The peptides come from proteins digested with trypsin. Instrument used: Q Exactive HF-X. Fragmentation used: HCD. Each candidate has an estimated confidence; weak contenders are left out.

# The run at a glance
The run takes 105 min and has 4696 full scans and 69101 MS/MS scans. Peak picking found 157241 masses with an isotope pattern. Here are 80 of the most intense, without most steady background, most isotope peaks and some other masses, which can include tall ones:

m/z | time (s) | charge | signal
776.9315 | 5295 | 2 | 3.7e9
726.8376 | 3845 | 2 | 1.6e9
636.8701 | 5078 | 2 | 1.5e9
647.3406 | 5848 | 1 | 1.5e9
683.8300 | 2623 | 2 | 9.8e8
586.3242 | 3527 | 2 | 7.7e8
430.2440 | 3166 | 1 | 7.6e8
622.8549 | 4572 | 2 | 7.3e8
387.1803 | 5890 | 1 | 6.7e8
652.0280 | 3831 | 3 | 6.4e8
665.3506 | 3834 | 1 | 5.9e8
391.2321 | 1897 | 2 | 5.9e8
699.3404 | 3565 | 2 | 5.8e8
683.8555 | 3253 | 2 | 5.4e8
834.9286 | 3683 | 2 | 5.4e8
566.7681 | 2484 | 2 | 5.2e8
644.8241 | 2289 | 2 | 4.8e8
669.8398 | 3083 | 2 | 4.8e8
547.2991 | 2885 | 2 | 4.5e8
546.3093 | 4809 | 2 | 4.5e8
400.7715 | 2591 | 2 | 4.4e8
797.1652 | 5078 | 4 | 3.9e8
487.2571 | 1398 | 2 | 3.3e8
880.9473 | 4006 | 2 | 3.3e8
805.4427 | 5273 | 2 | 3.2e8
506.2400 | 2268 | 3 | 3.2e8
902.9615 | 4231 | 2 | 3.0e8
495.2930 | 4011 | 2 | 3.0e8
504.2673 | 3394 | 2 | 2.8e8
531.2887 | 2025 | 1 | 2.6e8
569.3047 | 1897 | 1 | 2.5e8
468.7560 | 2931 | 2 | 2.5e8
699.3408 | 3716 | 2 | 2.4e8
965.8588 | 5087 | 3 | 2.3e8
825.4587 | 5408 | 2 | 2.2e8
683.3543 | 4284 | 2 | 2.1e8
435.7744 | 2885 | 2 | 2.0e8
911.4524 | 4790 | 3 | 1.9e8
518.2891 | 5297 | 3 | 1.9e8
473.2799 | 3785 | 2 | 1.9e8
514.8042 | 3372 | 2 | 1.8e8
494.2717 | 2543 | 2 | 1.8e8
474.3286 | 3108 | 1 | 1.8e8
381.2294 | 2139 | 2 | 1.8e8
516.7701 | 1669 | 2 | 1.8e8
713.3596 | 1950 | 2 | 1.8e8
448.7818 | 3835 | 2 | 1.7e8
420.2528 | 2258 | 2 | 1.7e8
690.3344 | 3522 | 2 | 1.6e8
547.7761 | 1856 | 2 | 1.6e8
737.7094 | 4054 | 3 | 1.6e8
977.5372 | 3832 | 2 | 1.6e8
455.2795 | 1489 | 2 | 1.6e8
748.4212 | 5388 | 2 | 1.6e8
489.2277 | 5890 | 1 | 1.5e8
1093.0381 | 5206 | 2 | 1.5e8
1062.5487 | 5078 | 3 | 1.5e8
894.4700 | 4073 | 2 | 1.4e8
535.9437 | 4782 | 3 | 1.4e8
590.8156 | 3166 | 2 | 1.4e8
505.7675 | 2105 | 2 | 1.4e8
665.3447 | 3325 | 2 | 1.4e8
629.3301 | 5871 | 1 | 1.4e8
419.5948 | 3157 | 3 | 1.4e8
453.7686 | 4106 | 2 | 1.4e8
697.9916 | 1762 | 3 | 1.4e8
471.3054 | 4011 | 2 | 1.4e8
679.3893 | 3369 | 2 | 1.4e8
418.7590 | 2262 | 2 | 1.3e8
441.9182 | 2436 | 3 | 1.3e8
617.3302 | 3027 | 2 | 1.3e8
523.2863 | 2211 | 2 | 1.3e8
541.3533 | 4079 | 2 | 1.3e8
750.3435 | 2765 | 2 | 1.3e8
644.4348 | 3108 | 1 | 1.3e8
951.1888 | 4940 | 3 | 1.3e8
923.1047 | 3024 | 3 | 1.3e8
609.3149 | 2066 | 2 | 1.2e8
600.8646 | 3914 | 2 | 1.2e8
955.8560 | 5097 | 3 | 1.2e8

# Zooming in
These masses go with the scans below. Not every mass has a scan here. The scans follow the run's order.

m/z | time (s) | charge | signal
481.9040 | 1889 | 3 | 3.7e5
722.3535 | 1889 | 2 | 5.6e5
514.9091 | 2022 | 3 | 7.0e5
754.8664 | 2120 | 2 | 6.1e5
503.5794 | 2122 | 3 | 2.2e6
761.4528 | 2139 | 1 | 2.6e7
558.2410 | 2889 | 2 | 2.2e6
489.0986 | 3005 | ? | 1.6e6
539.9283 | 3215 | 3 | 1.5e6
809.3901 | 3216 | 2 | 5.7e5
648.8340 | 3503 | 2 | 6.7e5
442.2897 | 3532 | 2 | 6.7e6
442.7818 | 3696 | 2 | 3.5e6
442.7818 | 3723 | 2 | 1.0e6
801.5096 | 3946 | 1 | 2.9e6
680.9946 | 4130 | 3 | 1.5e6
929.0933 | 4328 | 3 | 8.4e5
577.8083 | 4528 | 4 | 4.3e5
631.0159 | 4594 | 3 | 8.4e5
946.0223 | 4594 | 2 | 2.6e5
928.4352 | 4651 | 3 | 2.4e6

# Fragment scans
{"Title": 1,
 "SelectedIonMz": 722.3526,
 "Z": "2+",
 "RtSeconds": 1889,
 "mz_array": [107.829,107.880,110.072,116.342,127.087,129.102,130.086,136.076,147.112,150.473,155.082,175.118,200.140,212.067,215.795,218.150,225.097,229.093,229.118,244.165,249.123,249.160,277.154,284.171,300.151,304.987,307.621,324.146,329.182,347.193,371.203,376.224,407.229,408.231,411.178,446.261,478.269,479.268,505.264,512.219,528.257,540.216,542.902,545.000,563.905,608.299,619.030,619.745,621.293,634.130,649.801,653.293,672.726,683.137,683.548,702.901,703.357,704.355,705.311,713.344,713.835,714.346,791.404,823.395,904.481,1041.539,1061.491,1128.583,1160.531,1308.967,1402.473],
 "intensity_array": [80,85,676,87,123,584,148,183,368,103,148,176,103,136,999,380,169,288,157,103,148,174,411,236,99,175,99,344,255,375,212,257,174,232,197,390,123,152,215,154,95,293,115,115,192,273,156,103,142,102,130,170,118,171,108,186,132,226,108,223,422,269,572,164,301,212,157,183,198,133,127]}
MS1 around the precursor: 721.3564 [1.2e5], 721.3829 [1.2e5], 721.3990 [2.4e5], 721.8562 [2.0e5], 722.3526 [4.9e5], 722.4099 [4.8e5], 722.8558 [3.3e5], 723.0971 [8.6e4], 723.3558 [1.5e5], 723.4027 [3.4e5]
Fragment annotation:
mz,ion
147.112,y1 +K
284.171,y2 +H
371.203,y3 +S
621.293,y5 +SY
791.404,y7 +GL
904.481,y8 +I
1041.539,y9 +H
1128.583,y10 +S
608.299,y11^2 +S
229.093,b2 +NN
540.216,b5 +SSH
653.293,b6 +I
823.395,b8 +GL
1160.531,b11 +SYS
129.102,y1-H2O
130.086,y1-NH3
212.067,b2-NH3
528.257,b10-H2O^2
512.219,a5
713.344,parent-H2O^2
713.835,parent-NH3^2
110.072,immonium H
136.076,immonium Y
Best candidate: NNSSHIGLSYSHK - 99%

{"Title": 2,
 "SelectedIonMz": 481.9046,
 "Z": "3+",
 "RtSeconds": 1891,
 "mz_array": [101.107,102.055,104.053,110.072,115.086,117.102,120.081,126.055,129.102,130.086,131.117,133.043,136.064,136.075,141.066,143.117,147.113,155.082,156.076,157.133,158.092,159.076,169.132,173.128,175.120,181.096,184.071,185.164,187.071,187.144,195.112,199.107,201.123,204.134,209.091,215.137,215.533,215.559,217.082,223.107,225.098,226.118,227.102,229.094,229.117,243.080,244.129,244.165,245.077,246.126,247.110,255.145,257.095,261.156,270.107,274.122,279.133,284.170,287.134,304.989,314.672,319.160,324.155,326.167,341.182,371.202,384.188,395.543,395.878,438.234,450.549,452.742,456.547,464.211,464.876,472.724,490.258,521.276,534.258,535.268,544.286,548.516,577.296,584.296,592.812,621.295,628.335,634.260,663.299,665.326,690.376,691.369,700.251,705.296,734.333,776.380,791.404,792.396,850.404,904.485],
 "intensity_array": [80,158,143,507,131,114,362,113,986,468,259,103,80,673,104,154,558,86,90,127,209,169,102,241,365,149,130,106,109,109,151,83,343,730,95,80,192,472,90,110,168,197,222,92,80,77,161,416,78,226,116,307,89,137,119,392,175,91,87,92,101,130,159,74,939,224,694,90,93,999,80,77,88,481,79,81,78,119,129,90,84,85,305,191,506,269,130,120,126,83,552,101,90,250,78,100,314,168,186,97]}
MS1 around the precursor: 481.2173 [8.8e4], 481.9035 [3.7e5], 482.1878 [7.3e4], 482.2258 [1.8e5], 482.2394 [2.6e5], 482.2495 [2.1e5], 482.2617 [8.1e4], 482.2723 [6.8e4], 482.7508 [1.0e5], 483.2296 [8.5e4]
The same neutral mass as scan 1, in a different charge state and at about the same time. The peaks in common include scan 1's b2, y1, y2, y3, y5, y7 and y8.
Fragment annotation:
mz,ion
147.113,y1 +K
284.170,y2 +H
371.202,y3 +S
534.258,y4 +Y
621.295,y5 +S
791.404,y7 +GL
904.485,y8 +I
452.742,y8^2
521.276,y9^2 +H
665.326,y12^2 +NSS
229.094,b2 +NN
129.102,y1-H2O
130.086,y1-NH3
101.107,immonium K
110.072,immonium H
136.075,immonium Y
Best candidate: NNSSHIGLSYSHK - 99%

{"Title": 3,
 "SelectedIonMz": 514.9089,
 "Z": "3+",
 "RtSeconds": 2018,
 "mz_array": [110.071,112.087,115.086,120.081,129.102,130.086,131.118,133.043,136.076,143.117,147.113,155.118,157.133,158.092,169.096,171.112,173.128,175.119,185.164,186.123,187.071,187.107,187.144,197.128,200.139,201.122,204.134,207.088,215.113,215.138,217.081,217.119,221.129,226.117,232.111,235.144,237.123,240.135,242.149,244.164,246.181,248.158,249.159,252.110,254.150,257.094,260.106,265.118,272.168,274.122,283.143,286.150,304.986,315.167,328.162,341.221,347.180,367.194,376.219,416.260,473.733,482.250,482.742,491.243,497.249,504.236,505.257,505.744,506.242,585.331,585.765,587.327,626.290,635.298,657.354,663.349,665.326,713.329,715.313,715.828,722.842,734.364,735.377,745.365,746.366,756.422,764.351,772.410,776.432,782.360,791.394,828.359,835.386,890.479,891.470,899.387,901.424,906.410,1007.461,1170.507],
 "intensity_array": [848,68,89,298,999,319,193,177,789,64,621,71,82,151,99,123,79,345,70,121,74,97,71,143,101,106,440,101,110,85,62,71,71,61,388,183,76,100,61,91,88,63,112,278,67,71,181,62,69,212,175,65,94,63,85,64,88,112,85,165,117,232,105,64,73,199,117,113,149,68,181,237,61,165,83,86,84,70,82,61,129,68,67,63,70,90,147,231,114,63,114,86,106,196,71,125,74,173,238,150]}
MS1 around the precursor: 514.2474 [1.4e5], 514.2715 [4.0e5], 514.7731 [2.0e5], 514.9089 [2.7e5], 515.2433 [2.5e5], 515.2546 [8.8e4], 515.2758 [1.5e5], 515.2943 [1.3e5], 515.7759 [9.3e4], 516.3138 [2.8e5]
Fragment annotation:
mz,ion
147.113,y1 +K
248.158,y2 +T
376.219,y4 +AG
491.243,y5 +D
734.364,y7 +DK
906.410,y9 +GD
1007.461,y10 +T
504.236,y10^2
1170.507,y11 +Y
585.765,y11^2
635.298,y12^2 +V
715.313,y13^2 +C[+57.0215]
274.122,b2 +IC[+57.0215]
129.102,y1-H2O
130.086,y1-NH3
237.123,y5-H2O^2
626.290,y12-H2O^2
315.167,int(KDA)
133.043,immonium C(cam)
136.076,immonium Y
Best candidate: IC[+57.0215]VYTGDDKDAGTK - 99%

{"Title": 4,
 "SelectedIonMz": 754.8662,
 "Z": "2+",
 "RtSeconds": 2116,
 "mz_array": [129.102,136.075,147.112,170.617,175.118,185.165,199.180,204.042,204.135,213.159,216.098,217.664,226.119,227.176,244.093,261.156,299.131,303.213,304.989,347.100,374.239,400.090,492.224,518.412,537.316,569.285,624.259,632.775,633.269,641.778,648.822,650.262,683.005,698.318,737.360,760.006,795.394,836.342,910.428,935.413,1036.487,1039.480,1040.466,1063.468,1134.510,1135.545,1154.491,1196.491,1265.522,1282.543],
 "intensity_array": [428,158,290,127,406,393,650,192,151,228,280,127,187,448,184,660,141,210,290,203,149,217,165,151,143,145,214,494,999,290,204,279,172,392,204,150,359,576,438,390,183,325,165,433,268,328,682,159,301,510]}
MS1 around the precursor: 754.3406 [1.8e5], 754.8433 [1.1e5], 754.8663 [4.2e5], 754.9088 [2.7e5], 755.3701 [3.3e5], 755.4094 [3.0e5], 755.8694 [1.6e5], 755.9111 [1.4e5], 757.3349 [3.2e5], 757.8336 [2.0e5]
Fragment annotation:
mz,ion
175.118,y1 +R
303.213,y2 +K
537.316,y4 +AY
795.394,y6 +ED[+14.0157]
910.428,y7 +D
1039.480,y8 +E
1154.491,y9 +D
1282.543,y10 +Q
641.778,y10^2
698.318,y11^2 +L
227.176,b2 +LL
1265.522,y10-NH3
632.775,y10-H2O^2
633.269,y10-NH3^2
199.180,a2
216.098,int(QD-CO)
244.093,int(QD)
136.075,immonium Y
Best candidate: LLQDEDED[+14.0157]AYKR - 55%; LLQDEDE[+14.0157]DAYKR - 35%
These differ only in where the modification sits.

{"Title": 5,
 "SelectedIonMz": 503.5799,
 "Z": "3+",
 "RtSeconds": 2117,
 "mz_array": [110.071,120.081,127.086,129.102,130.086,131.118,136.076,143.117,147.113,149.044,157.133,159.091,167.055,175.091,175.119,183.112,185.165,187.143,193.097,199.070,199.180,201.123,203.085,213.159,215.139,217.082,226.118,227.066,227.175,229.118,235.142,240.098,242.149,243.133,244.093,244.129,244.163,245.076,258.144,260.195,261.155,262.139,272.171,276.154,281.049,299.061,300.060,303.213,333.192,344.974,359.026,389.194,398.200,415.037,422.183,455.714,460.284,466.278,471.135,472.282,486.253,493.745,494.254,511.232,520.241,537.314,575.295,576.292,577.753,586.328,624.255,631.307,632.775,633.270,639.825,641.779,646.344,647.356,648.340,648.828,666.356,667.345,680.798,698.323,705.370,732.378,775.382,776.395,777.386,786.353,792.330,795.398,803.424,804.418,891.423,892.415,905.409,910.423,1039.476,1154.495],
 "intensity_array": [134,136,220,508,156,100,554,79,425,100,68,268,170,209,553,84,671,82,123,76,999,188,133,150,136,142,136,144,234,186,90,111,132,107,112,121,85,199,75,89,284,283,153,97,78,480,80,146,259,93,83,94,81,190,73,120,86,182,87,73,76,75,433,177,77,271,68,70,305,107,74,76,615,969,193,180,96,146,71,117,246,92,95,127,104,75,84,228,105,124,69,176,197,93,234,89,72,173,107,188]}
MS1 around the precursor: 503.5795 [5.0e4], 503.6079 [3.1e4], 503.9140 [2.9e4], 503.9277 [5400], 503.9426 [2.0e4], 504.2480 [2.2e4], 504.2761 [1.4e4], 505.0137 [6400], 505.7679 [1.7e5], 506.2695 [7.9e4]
Fragment annotation: nothing assigned
Best candidate: unassigned

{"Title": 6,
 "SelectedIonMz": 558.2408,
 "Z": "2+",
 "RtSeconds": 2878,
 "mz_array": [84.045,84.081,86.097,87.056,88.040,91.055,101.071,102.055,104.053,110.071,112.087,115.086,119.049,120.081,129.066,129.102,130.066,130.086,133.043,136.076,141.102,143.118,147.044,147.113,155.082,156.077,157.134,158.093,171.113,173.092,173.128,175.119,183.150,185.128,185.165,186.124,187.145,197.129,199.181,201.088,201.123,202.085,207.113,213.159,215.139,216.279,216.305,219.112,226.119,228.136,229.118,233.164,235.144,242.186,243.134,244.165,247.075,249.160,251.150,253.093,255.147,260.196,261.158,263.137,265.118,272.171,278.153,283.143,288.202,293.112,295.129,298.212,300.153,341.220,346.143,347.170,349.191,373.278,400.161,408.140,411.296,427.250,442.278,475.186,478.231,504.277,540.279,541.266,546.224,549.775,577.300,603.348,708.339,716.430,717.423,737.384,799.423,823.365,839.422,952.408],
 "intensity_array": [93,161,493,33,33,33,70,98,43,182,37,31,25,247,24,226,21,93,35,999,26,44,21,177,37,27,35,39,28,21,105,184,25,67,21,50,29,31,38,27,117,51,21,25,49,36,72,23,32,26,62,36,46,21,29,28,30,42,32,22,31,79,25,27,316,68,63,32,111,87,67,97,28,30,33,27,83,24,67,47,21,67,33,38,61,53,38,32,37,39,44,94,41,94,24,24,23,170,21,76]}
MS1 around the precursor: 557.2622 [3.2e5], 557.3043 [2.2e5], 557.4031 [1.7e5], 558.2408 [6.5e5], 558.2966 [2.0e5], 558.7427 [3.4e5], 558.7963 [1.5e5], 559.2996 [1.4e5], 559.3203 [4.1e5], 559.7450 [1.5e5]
Fragment annotation:
mz,ion
147.113,y1 +K
278.153,y2 +M
349.191,y3 +A
478.231,y4 +E
577.300,y5 +V
708.339,y6 +M
823.365,y7 +D
952.408,y8 +E
293.112,b2 +YE
408.140,b3 +D
129.102,y1-H2O
130.086,y1-NH3
265.118,a2
300.153,int(VEA)
346.143,int(DMV)
475.186,int(EDMV)
84.045,immonium E-H2O
84.081,immonium K-NH3
88.040,immonium D
102.055,immonium E
104.053,immonium M
136.076,immonium Y
Best candidate: YEDMVEAMK - 99%

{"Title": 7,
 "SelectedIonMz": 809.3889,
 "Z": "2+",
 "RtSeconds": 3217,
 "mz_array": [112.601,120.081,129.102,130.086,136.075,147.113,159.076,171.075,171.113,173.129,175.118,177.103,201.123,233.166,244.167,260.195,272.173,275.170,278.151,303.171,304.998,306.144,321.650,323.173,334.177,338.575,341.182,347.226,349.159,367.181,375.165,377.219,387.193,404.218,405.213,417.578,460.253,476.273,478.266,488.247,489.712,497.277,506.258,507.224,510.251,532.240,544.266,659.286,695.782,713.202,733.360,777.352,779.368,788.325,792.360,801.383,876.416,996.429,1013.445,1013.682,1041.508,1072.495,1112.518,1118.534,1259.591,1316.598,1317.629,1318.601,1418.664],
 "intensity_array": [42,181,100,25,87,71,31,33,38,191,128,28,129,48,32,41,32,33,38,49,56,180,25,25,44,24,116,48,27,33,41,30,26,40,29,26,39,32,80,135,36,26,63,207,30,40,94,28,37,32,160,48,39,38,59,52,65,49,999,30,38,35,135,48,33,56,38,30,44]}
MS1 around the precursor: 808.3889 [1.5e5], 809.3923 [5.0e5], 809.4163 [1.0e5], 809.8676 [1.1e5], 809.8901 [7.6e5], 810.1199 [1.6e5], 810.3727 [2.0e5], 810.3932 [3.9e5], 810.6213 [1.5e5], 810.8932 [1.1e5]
Fragment annotation:
mz,ion
175.118,y1 +R
544.266,y4 +TMH
659.286,y5 +D
788.325,y6 +E
1013.445,y8 +PQ
507.224,y8^2
1112.518,y9 +V
1259.591,y10 +F
1316.598,y11 +G
201.123,b2 +SI
506.258,b5 +TGF
996.429,y8-NH3
341.182,b4-H2O
488.247,b5-H2O
173.129,a2
478.266,a5
159.076,int(TG)
306.144,int(TGF)
405.213,int(TGFV)
120.081,immonium F
Best candidate: SITGFVPQEDTMHR - 99%

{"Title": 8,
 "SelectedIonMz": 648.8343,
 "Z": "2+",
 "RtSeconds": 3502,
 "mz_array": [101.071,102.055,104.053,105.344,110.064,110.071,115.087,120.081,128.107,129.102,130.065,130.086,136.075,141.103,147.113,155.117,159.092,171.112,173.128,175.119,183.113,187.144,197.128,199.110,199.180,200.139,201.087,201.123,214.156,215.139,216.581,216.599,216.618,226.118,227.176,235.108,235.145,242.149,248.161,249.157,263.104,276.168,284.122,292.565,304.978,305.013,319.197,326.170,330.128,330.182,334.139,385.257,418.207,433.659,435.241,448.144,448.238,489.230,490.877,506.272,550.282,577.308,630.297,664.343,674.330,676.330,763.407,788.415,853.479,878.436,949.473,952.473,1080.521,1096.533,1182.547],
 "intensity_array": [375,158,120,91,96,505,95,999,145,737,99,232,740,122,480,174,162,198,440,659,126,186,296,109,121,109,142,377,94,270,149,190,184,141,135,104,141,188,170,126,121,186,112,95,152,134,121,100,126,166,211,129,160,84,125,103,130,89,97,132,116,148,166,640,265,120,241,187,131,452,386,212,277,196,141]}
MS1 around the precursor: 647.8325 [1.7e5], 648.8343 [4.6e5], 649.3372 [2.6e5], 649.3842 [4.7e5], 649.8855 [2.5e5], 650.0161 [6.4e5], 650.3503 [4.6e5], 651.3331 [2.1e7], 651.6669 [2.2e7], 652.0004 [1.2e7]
Fragment annotation:
mz,ion
175.119,y1 +R
506.272,y4 +APY
577.308,y5 +A
664.343,y6 +S
763.407,y7 +V
878.436,y8 +D
949.473,y9 +A
1096.533,y10 +F
201.123,b2 +VT
418.207,y3-NH3
183.113,b2-H2O
330.182,b3-H2O
173.128,a2
334.139,int(FAD)
120.081,immonium F
136.075,immonium Y
Best candidate: VTFADVSAAPYR - 99%

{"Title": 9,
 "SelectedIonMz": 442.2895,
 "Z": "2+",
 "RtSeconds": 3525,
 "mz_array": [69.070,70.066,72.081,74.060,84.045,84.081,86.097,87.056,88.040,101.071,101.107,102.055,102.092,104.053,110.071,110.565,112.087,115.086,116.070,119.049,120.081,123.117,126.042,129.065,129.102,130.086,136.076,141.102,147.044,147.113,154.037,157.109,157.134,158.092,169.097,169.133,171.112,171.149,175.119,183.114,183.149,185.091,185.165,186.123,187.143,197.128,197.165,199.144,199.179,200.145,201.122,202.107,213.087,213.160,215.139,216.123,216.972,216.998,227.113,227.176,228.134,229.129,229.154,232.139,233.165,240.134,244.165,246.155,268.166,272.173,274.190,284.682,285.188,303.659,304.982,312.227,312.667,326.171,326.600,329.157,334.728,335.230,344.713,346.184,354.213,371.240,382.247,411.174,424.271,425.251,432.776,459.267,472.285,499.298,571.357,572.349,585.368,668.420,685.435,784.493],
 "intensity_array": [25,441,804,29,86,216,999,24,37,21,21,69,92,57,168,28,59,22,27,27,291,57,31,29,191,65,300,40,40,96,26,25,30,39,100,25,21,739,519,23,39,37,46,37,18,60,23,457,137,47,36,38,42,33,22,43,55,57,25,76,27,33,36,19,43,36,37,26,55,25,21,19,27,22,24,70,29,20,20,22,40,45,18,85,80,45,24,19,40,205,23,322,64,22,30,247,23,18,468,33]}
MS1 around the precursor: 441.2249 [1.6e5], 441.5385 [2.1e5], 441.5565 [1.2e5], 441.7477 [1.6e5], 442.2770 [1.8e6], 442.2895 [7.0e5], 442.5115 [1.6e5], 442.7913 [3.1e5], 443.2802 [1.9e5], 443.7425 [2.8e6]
Fragment annotation:
mz,ion
175.119,y1 +R
232.139,y2 +G
346.184,y3 +N
459.267,y4 +L
572.349,y5 +L
685.435,y6 +L
784.493,y7 +V
199.144,b2 +VV
312.227,b3 +L
157.109,y1-H2O
158.092,y1-NH3
329.157,y3-NH3
171.149,a2
185.165,int(VL-CO)
199.179,int(LL-CO)
213.160,int(VL)
227.176,int(LL)
228.134,int(LN)
72.081,immonium V
86.097,immonium L/I
87.056,immonium N
112.087,immonium R-NH3
Best candidate: VVLLLNGR - 99%

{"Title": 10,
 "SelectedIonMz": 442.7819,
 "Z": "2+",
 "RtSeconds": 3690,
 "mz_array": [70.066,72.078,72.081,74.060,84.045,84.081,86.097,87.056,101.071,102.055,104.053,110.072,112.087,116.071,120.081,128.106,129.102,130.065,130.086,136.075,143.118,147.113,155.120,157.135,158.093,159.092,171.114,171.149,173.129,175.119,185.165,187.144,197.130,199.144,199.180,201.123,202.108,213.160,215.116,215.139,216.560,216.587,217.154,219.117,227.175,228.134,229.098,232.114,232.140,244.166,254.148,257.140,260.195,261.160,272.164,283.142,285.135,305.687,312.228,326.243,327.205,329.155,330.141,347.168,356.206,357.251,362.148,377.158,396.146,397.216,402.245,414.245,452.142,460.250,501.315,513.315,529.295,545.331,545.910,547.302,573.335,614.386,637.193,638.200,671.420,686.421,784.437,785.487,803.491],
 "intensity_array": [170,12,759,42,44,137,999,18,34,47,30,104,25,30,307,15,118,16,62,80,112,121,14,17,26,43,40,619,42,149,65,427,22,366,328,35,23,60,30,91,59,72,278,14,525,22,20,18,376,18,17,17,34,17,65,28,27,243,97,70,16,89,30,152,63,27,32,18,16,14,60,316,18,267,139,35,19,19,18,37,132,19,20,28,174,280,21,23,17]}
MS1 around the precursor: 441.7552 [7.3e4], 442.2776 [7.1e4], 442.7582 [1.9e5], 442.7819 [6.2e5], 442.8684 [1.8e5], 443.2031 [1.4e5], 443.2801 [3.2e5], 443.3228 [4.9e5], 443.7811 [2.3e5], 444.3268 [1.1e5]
Relative to scan 9, the neutral mass is about 0.98 Da heavier. Shared peaks include scan 9's b2, b3, y1 and y2. Moved by the same mass: that scan's y3 to 347.168, y4 to 460.250, y5 to 573.335, y6 to 686.421, y7 to 785.487.
Fragment annotation:
mz,ion
175.119,y1 +R
232.140,y2 +G
347.168,y3 +N[+0.9840]
460.250,y4 +L
573.335,y5 +L
686.421,y6 +L
785.487,y7 +V
199.144,b2 +VV
312.228,b3 +L
158.093,y1-NH3
215.116,y2-NH3
329.155,y3-H2O
330.141,y3-NH3
171.149,a2
185.165,int(VL-CO)
199.180,int(LL-CO)
213.160,int(VL)
227.175,int(LL)
326.243,int(VLL)
72.081,immonium V
86.097,immonium L/I
112.087,immonium R-NH3
Best candidate: VVLLLN[+0.9840]GR - 99%

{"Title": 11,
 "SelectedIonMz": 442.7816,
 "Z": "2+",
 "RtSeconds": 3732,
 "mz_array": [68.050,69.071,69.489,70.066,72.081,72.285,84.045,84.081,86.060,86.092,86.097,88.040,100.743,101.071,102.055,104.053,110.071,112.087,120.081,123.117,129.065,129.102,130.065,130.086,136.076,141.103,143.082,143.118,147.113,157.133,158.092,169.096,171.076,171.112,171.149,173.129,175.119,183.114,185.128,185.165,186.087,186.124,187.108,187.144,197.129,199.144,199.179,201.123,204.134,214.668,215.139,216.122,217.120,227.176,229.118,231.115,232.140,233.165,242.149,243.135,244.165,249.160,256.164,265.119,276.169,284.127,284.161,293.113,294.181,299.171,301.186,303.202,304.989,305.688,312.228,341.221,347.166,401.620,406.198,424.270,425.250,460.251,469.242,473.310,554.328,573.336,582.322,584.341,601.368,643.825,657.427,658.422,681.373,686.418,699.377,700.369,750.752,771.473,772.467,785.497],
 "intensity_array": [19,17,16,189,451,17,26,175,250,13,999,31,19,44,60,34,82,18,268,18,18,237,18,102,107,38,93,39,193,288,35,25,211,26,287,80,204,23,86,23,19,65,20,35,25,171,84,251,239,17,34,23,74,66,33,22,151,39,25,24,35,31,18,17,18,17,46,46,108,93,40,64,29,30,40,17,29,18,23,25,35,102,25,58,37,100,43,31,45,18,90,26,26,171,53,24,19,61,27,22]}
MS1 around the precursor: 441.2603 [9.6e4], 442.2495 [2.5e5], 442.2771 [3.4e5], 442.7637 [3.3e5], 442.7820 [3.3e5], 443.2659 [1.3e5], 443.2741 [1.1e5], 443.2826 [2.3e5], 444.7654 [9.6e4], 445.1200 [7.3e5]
Same precursor as scan 10. The peaks in common include scan 10's b2, b3, y1, y2, y3, y4, y5 and y6.
Fragment annotation:
mz,ion
175.119,y1 +R
232.140,y2 +G
347.166,y3 +N[+0.9840]
460.251,y4 +L
573.336,y5 +L
686.418,y6 +L
199.144,b2 +VV
312.228,b3 +L
158.092,y1-NH3
171.149,a2
72.081,immonium V
86.097,immonium L/I
112.087,immonium R-NH3
Best candidate: VVLLLN[+0.9840]GR - 99%

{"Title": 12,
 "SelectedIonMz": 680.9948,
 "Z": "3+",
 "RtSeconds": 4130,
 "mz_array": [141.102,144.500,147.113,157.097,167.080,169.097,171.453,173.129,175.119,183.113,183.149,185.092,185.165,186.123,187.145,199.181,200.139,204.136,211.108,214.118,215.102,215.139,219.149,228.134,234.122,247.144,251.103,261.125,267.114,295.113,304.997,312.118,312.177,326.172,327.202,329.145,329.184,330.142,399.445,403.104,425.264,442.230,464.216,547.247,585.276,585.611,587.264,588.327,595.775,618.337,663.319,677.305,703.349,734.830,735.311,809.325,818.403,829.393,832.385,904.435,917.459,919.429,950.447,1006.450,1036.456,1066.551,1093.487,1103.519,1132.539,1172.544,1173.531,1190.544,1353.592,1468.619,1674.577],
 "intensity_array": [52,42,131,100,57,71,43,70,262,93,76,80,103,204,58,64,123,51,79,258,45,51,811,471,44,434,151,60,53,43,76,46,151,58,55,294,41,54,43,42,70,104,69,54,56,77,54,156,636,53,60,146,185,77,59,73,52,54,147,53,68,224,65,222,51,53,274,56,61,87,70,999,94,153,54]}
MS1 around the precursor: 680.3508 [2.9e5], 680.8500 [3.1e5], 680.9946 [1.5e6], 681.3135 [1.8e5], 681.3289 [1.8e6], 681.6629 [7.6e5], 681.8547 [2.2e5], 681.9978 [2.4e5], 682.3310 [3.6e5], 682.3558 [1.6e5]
Fragment annotation:
mz,ion
175.119,y1 +R
312.177,y2 +H
425.264,y3 +I
588.327,y4 +Y
703.349,y5 +D
832.385,y6 +E
919.429,y7 +S
1006.450,y8 +S
1093.487,y9 +S
547.247,y9^2
1190.544,y10 +P
595.775,y10^2
1353.592,y11 +Y
677.305,y11^2
1468.619,y12 +D
734.830,y12^2
247.144,b2 +FV
1172.544,y10-H2O
1173.531,y10-NH3
587.264,y10-NH3^2
219.149,a2
157.097,int(PS-CO)
167.080,int(PS-H2O)
185.092,int(PS)
186.123,int(NV-CO)
200.139,int(IN-CO)
214.118,int(NV)
215.102,int(VD)
228.134,int(IN)
261.125,int(YP)
327.202,int(VIN)
329.145,int(NVD)
442.230,int(INVD)
Best candidate: FVINVDYPSSSEDYIHR - 99%

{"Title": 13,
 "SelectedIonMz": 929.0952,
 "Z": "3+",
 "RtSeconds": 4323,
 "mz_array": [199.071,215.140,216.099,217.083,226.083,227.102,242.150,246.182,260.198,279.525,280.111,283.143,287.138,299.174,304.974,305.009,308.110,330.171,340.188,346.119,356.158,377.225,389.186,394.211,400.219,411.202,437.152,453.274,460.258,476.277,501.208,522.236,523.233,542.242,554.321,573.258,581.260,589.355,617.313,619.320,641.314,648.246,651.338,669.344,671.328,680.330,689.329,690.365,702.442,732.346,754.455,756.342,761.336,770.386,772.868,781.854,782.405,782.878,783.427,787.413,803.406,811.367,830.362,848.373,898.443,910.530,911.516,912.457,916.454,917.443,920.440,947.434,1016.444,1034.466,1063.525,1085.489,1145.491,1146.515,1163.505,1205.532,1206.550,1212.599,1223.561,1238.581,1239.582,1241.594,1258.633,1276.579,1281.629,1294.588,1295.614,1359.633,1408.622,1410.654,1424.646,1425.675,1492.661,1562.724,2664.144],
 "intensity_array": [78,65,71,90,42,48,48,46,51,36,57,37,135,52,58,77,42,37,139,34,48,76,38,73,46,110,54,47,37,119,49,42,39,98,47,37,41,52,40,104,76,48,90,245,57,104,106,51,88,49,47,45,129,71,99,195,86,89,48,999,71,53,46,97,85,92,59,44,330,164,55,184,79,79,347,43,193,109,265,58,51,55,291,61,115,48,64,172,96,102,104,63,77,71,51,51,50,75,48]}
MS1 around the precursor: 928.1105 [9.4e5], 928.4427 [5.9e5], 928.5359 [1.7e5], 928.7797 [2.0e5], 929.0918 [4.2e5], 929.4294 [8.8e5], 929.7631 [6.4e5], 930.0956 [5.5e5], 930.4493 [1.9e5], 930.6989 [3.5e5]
Fragment annotation:
mz,ion
246.182,y2 +VK
377.225,y3 +M
619.320,y5 +NQ
690.365,y6 +A
787.413,y7 +P
394.211,y7^2
916.454,y8 +E
1063.525,y9 +F
1223.561,y10 +C[+57.0215]
1424.646,y12 +NS
1206.550,y21^2
501.208,b4
830.362,b7 +Q[+0.9840]LS
1145.491,b10 +VSE
573.258,b10^2
1359.633,b12 +IT
680.330,b12^2
770.386,y7-NH3
898.443,y8-H2O
1205.532,y10-H2O
811.367,y14-NH3^2
671.328,b12-H2O^2
283.143,int(PAN)
542.242,int(PANQM)
Best candidate: AYHEQ[+0.9840]LSVSEITNSC[+57.0215]FEPANQMVK at M+2 - 90%

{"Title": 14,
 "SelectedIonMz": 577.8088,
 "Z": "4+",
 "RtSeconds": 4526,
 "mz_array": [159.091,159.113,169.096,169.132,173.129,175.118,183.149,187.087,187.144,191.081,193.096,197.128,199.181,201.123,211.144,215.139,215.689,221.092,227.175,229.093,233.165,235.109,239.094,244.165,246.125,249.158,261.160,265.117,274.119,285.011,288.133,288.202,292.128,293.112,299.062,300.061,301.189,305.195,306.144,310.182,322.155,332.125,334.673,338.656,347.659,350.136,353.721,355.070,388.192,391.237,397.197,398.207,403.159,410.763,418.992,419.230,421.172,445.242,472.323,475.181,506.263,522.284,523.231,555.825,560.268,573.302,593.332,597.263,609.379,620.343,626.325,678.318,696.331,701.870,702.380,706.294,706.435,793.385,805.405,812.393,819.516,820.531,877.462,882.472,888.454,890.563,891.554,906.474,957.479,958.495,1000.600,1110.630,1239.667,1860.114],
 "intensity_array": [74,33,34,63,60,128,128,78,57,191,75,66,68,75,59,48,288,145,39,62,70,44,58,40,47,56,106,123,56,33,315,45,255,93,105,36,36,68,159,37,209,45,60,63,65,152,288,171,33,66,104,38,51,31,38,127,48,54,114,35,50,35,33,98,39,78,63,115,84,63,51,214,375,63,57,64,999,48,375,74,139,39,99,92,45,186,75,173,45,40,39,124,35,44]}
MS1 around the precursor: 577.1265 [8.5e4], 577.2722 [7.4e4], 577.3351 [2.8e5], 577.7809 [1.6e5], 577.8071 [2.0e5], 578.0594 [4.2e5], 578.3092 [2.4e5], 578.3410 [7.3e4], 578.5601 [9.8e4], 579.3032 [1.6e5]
Fragment annotation:
mz,ion
175.118,y1 +R
288.202,y2 +L
472.323,y4 +AI
609.379,y5 +H
305.195,y5^2
706.435,y6 +P
353.721,y6^2
819.516,y7 +L
890.563,y8 +A
1110.630,y10 +GY
555.825,y10^2
1239.667,y11 +E
620.343,y11^2
701.870,y12^2 +Y
597.263,b6
696.331,b7 +V
793.385,b8 +P
397.197,b8^2
906.474,b9 +I
678.318,b7-H2O
388.192,b8-H2O^2
888.454,b9-H2O
573.302,parent-H2O^4
292.128,int(GYA)
332.125,int(YEG-H2O)
350.136,int(YEG)
421.172,int(EGYA)
445.242,int(YALP)
560.268,int(PIYEG)
Best candidate: DGVSHTVPIYEGYALPHAILR - 99%

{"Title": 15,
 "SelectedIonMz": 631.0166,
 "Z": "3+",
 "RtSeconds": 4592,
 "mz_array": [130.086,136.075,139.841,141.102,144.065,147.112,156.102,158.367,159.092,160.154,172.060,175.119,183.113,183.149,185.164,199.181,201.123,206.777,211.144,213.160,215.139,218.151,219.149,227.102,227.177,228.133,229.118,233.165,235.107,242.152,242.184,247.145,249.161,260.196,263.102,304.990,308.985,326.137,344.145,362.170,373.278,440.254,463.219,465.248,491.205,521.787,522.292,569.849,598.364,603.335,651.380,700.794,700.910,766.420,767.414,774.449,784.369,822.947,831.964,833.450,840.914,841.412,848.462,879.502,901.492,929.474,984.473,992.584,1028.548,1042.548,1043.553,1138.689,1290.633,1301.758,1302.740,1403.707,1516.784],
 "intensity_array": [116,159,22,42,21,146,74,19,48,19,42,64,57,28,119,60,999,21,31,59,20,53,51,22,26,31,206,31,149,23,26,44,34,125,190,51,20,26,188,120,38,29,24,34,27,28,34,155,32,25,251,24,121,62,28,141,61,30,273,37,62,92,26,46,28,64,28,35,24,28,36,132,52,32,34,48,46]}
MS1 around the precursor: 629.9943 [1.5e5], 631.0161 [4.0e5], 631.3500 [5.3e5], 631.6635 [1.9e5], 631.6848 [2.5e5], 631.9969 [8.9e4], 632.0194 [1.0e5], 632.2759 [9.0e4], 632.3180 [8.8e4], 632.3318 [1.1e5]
Fragment annotation:
mz,ion
147.112,y1 +K
260.196,y2 +L
373.278,y3 +I
1138.689,y10
569.849,y10^2
1301.758,y11 +Y
651.380,y11^2
700.910,y12^2 +V
774.449,y13^2 +F
831.964,y14^2 +D
229.118,b2 +DI
344.145,b3 +D
130.086,y1-NH3
242.184,y2-H2O
822.947,y14-H2O^2
879.502,y15-H2O^2
326.137,b3-H2O
201.123,a2
199.181,int(IL-CO)
219.149,int(FV-CO)
227.177,int(IL)
228.133,int(VQ)
235.107,int(DF-CO)
247.145,int(FV)
263.102,int(DF)
362.170,int(DFV)
136.075,immonium Y
Best candidate: DIDFVYPSRPTVQILK - 99%

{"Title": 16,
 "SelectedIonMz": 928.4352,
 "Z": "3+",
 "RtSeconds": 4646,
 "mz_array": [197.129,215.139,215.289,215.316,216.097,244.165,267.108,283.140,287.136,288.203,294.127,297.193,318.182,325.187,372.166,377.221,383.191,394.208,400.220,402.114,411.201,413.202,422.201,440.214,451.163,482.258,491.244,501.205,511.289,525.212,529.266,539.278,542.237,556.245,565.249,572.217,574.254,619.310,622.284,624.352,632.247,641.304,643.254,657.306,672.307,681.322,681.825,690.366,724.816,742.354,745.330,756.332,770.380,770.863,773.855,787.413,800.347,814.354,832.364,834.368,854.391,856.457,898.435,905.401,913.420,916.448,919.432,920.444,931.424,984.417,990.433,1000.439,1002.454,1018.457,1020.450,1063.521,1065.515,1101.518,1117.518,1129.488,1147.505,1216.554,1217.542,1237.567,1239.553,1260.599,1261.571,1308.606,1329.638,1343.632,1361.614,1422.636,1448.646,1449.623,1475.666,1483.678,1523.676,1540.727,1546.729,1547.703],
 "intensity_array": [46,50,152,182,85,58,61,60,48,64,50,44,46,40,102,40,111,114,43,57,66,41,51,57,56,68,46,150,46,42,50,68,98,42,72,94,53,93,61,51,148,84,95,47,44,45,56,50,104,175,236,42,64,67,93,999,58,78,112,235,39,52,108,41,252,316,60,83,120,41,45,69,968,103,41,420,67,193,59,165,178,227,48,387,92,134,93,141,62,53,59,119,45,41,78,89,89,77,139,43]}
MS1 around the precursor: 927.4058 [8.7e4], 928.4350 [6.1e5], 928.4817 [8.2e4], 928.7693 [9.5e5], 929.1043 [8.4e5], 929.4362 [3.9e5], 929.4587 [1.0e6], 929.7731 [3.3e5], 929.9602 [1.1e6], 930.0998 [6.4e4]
Fragment annotation:
mz,ion
377.221,y3 +MVK
690.366,y6 +ANQ
787.413,y7 +P
394.208,y7^2
916.448,y8 +E
1063.521,y9 +F
372.166,b3 +AYH
501.205,b4 +E
742.354,b6 +QL
770.380,y7-NH3
898.435,y8-H2O
283.140,int(PAN)
542.237,int(PANQM)
641.304,int(PANQMV)
Best candidate: AYHEQLSVSEITNSC[+57.0215]FEPANQMVK at M+1 - 90%

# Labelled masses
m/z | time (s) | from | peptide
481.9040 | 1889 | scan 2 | NNSSHIGLSYSHK
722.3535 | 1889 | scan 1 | NNSSHIGLSYSHK
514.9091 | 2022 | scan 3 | IC[+57.0215]VYTGDDKDAGTK
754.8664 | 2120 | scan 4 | LLQDEDED[+14.0157]AYKR (site uncertain)
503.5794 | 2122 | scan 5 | not assigned
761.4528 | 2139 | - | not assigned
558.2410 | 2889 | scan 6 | YEDMVEAMK
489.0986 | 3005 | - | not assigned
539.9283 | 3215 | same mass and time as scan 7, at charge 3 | SITGFVPQEDTMHR
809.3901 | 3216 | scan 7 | SITGFVPQEDTMHR
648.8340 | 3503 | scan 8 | VTFADVSAAPYR
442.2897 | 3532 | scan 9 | VVLLLNGR
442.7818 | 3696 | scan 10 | VVLLLN[+0.9840]GR
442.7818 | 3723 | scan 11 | VVLLLN[+0.9840]GR
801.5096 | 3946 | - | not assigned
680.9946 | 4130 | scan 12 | FVINVDYPSSSEDYIHR
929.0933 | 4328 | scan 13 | AYHEQ[+0.9840]LSVSEITNSC[+57.0215]FEPANQMVK at M+2
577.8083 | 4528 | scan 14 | DGVSHTVPIYEGYALPHAILR
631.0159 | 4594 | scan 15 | DIDFVYPSRPTVQILK
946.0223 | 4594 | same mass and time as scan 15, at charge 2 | DIDFVYPSRPTVQILK
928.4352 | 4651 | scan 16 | AYHEQLSVSEITNSC[+57.0215]FEPANQMVK at M+1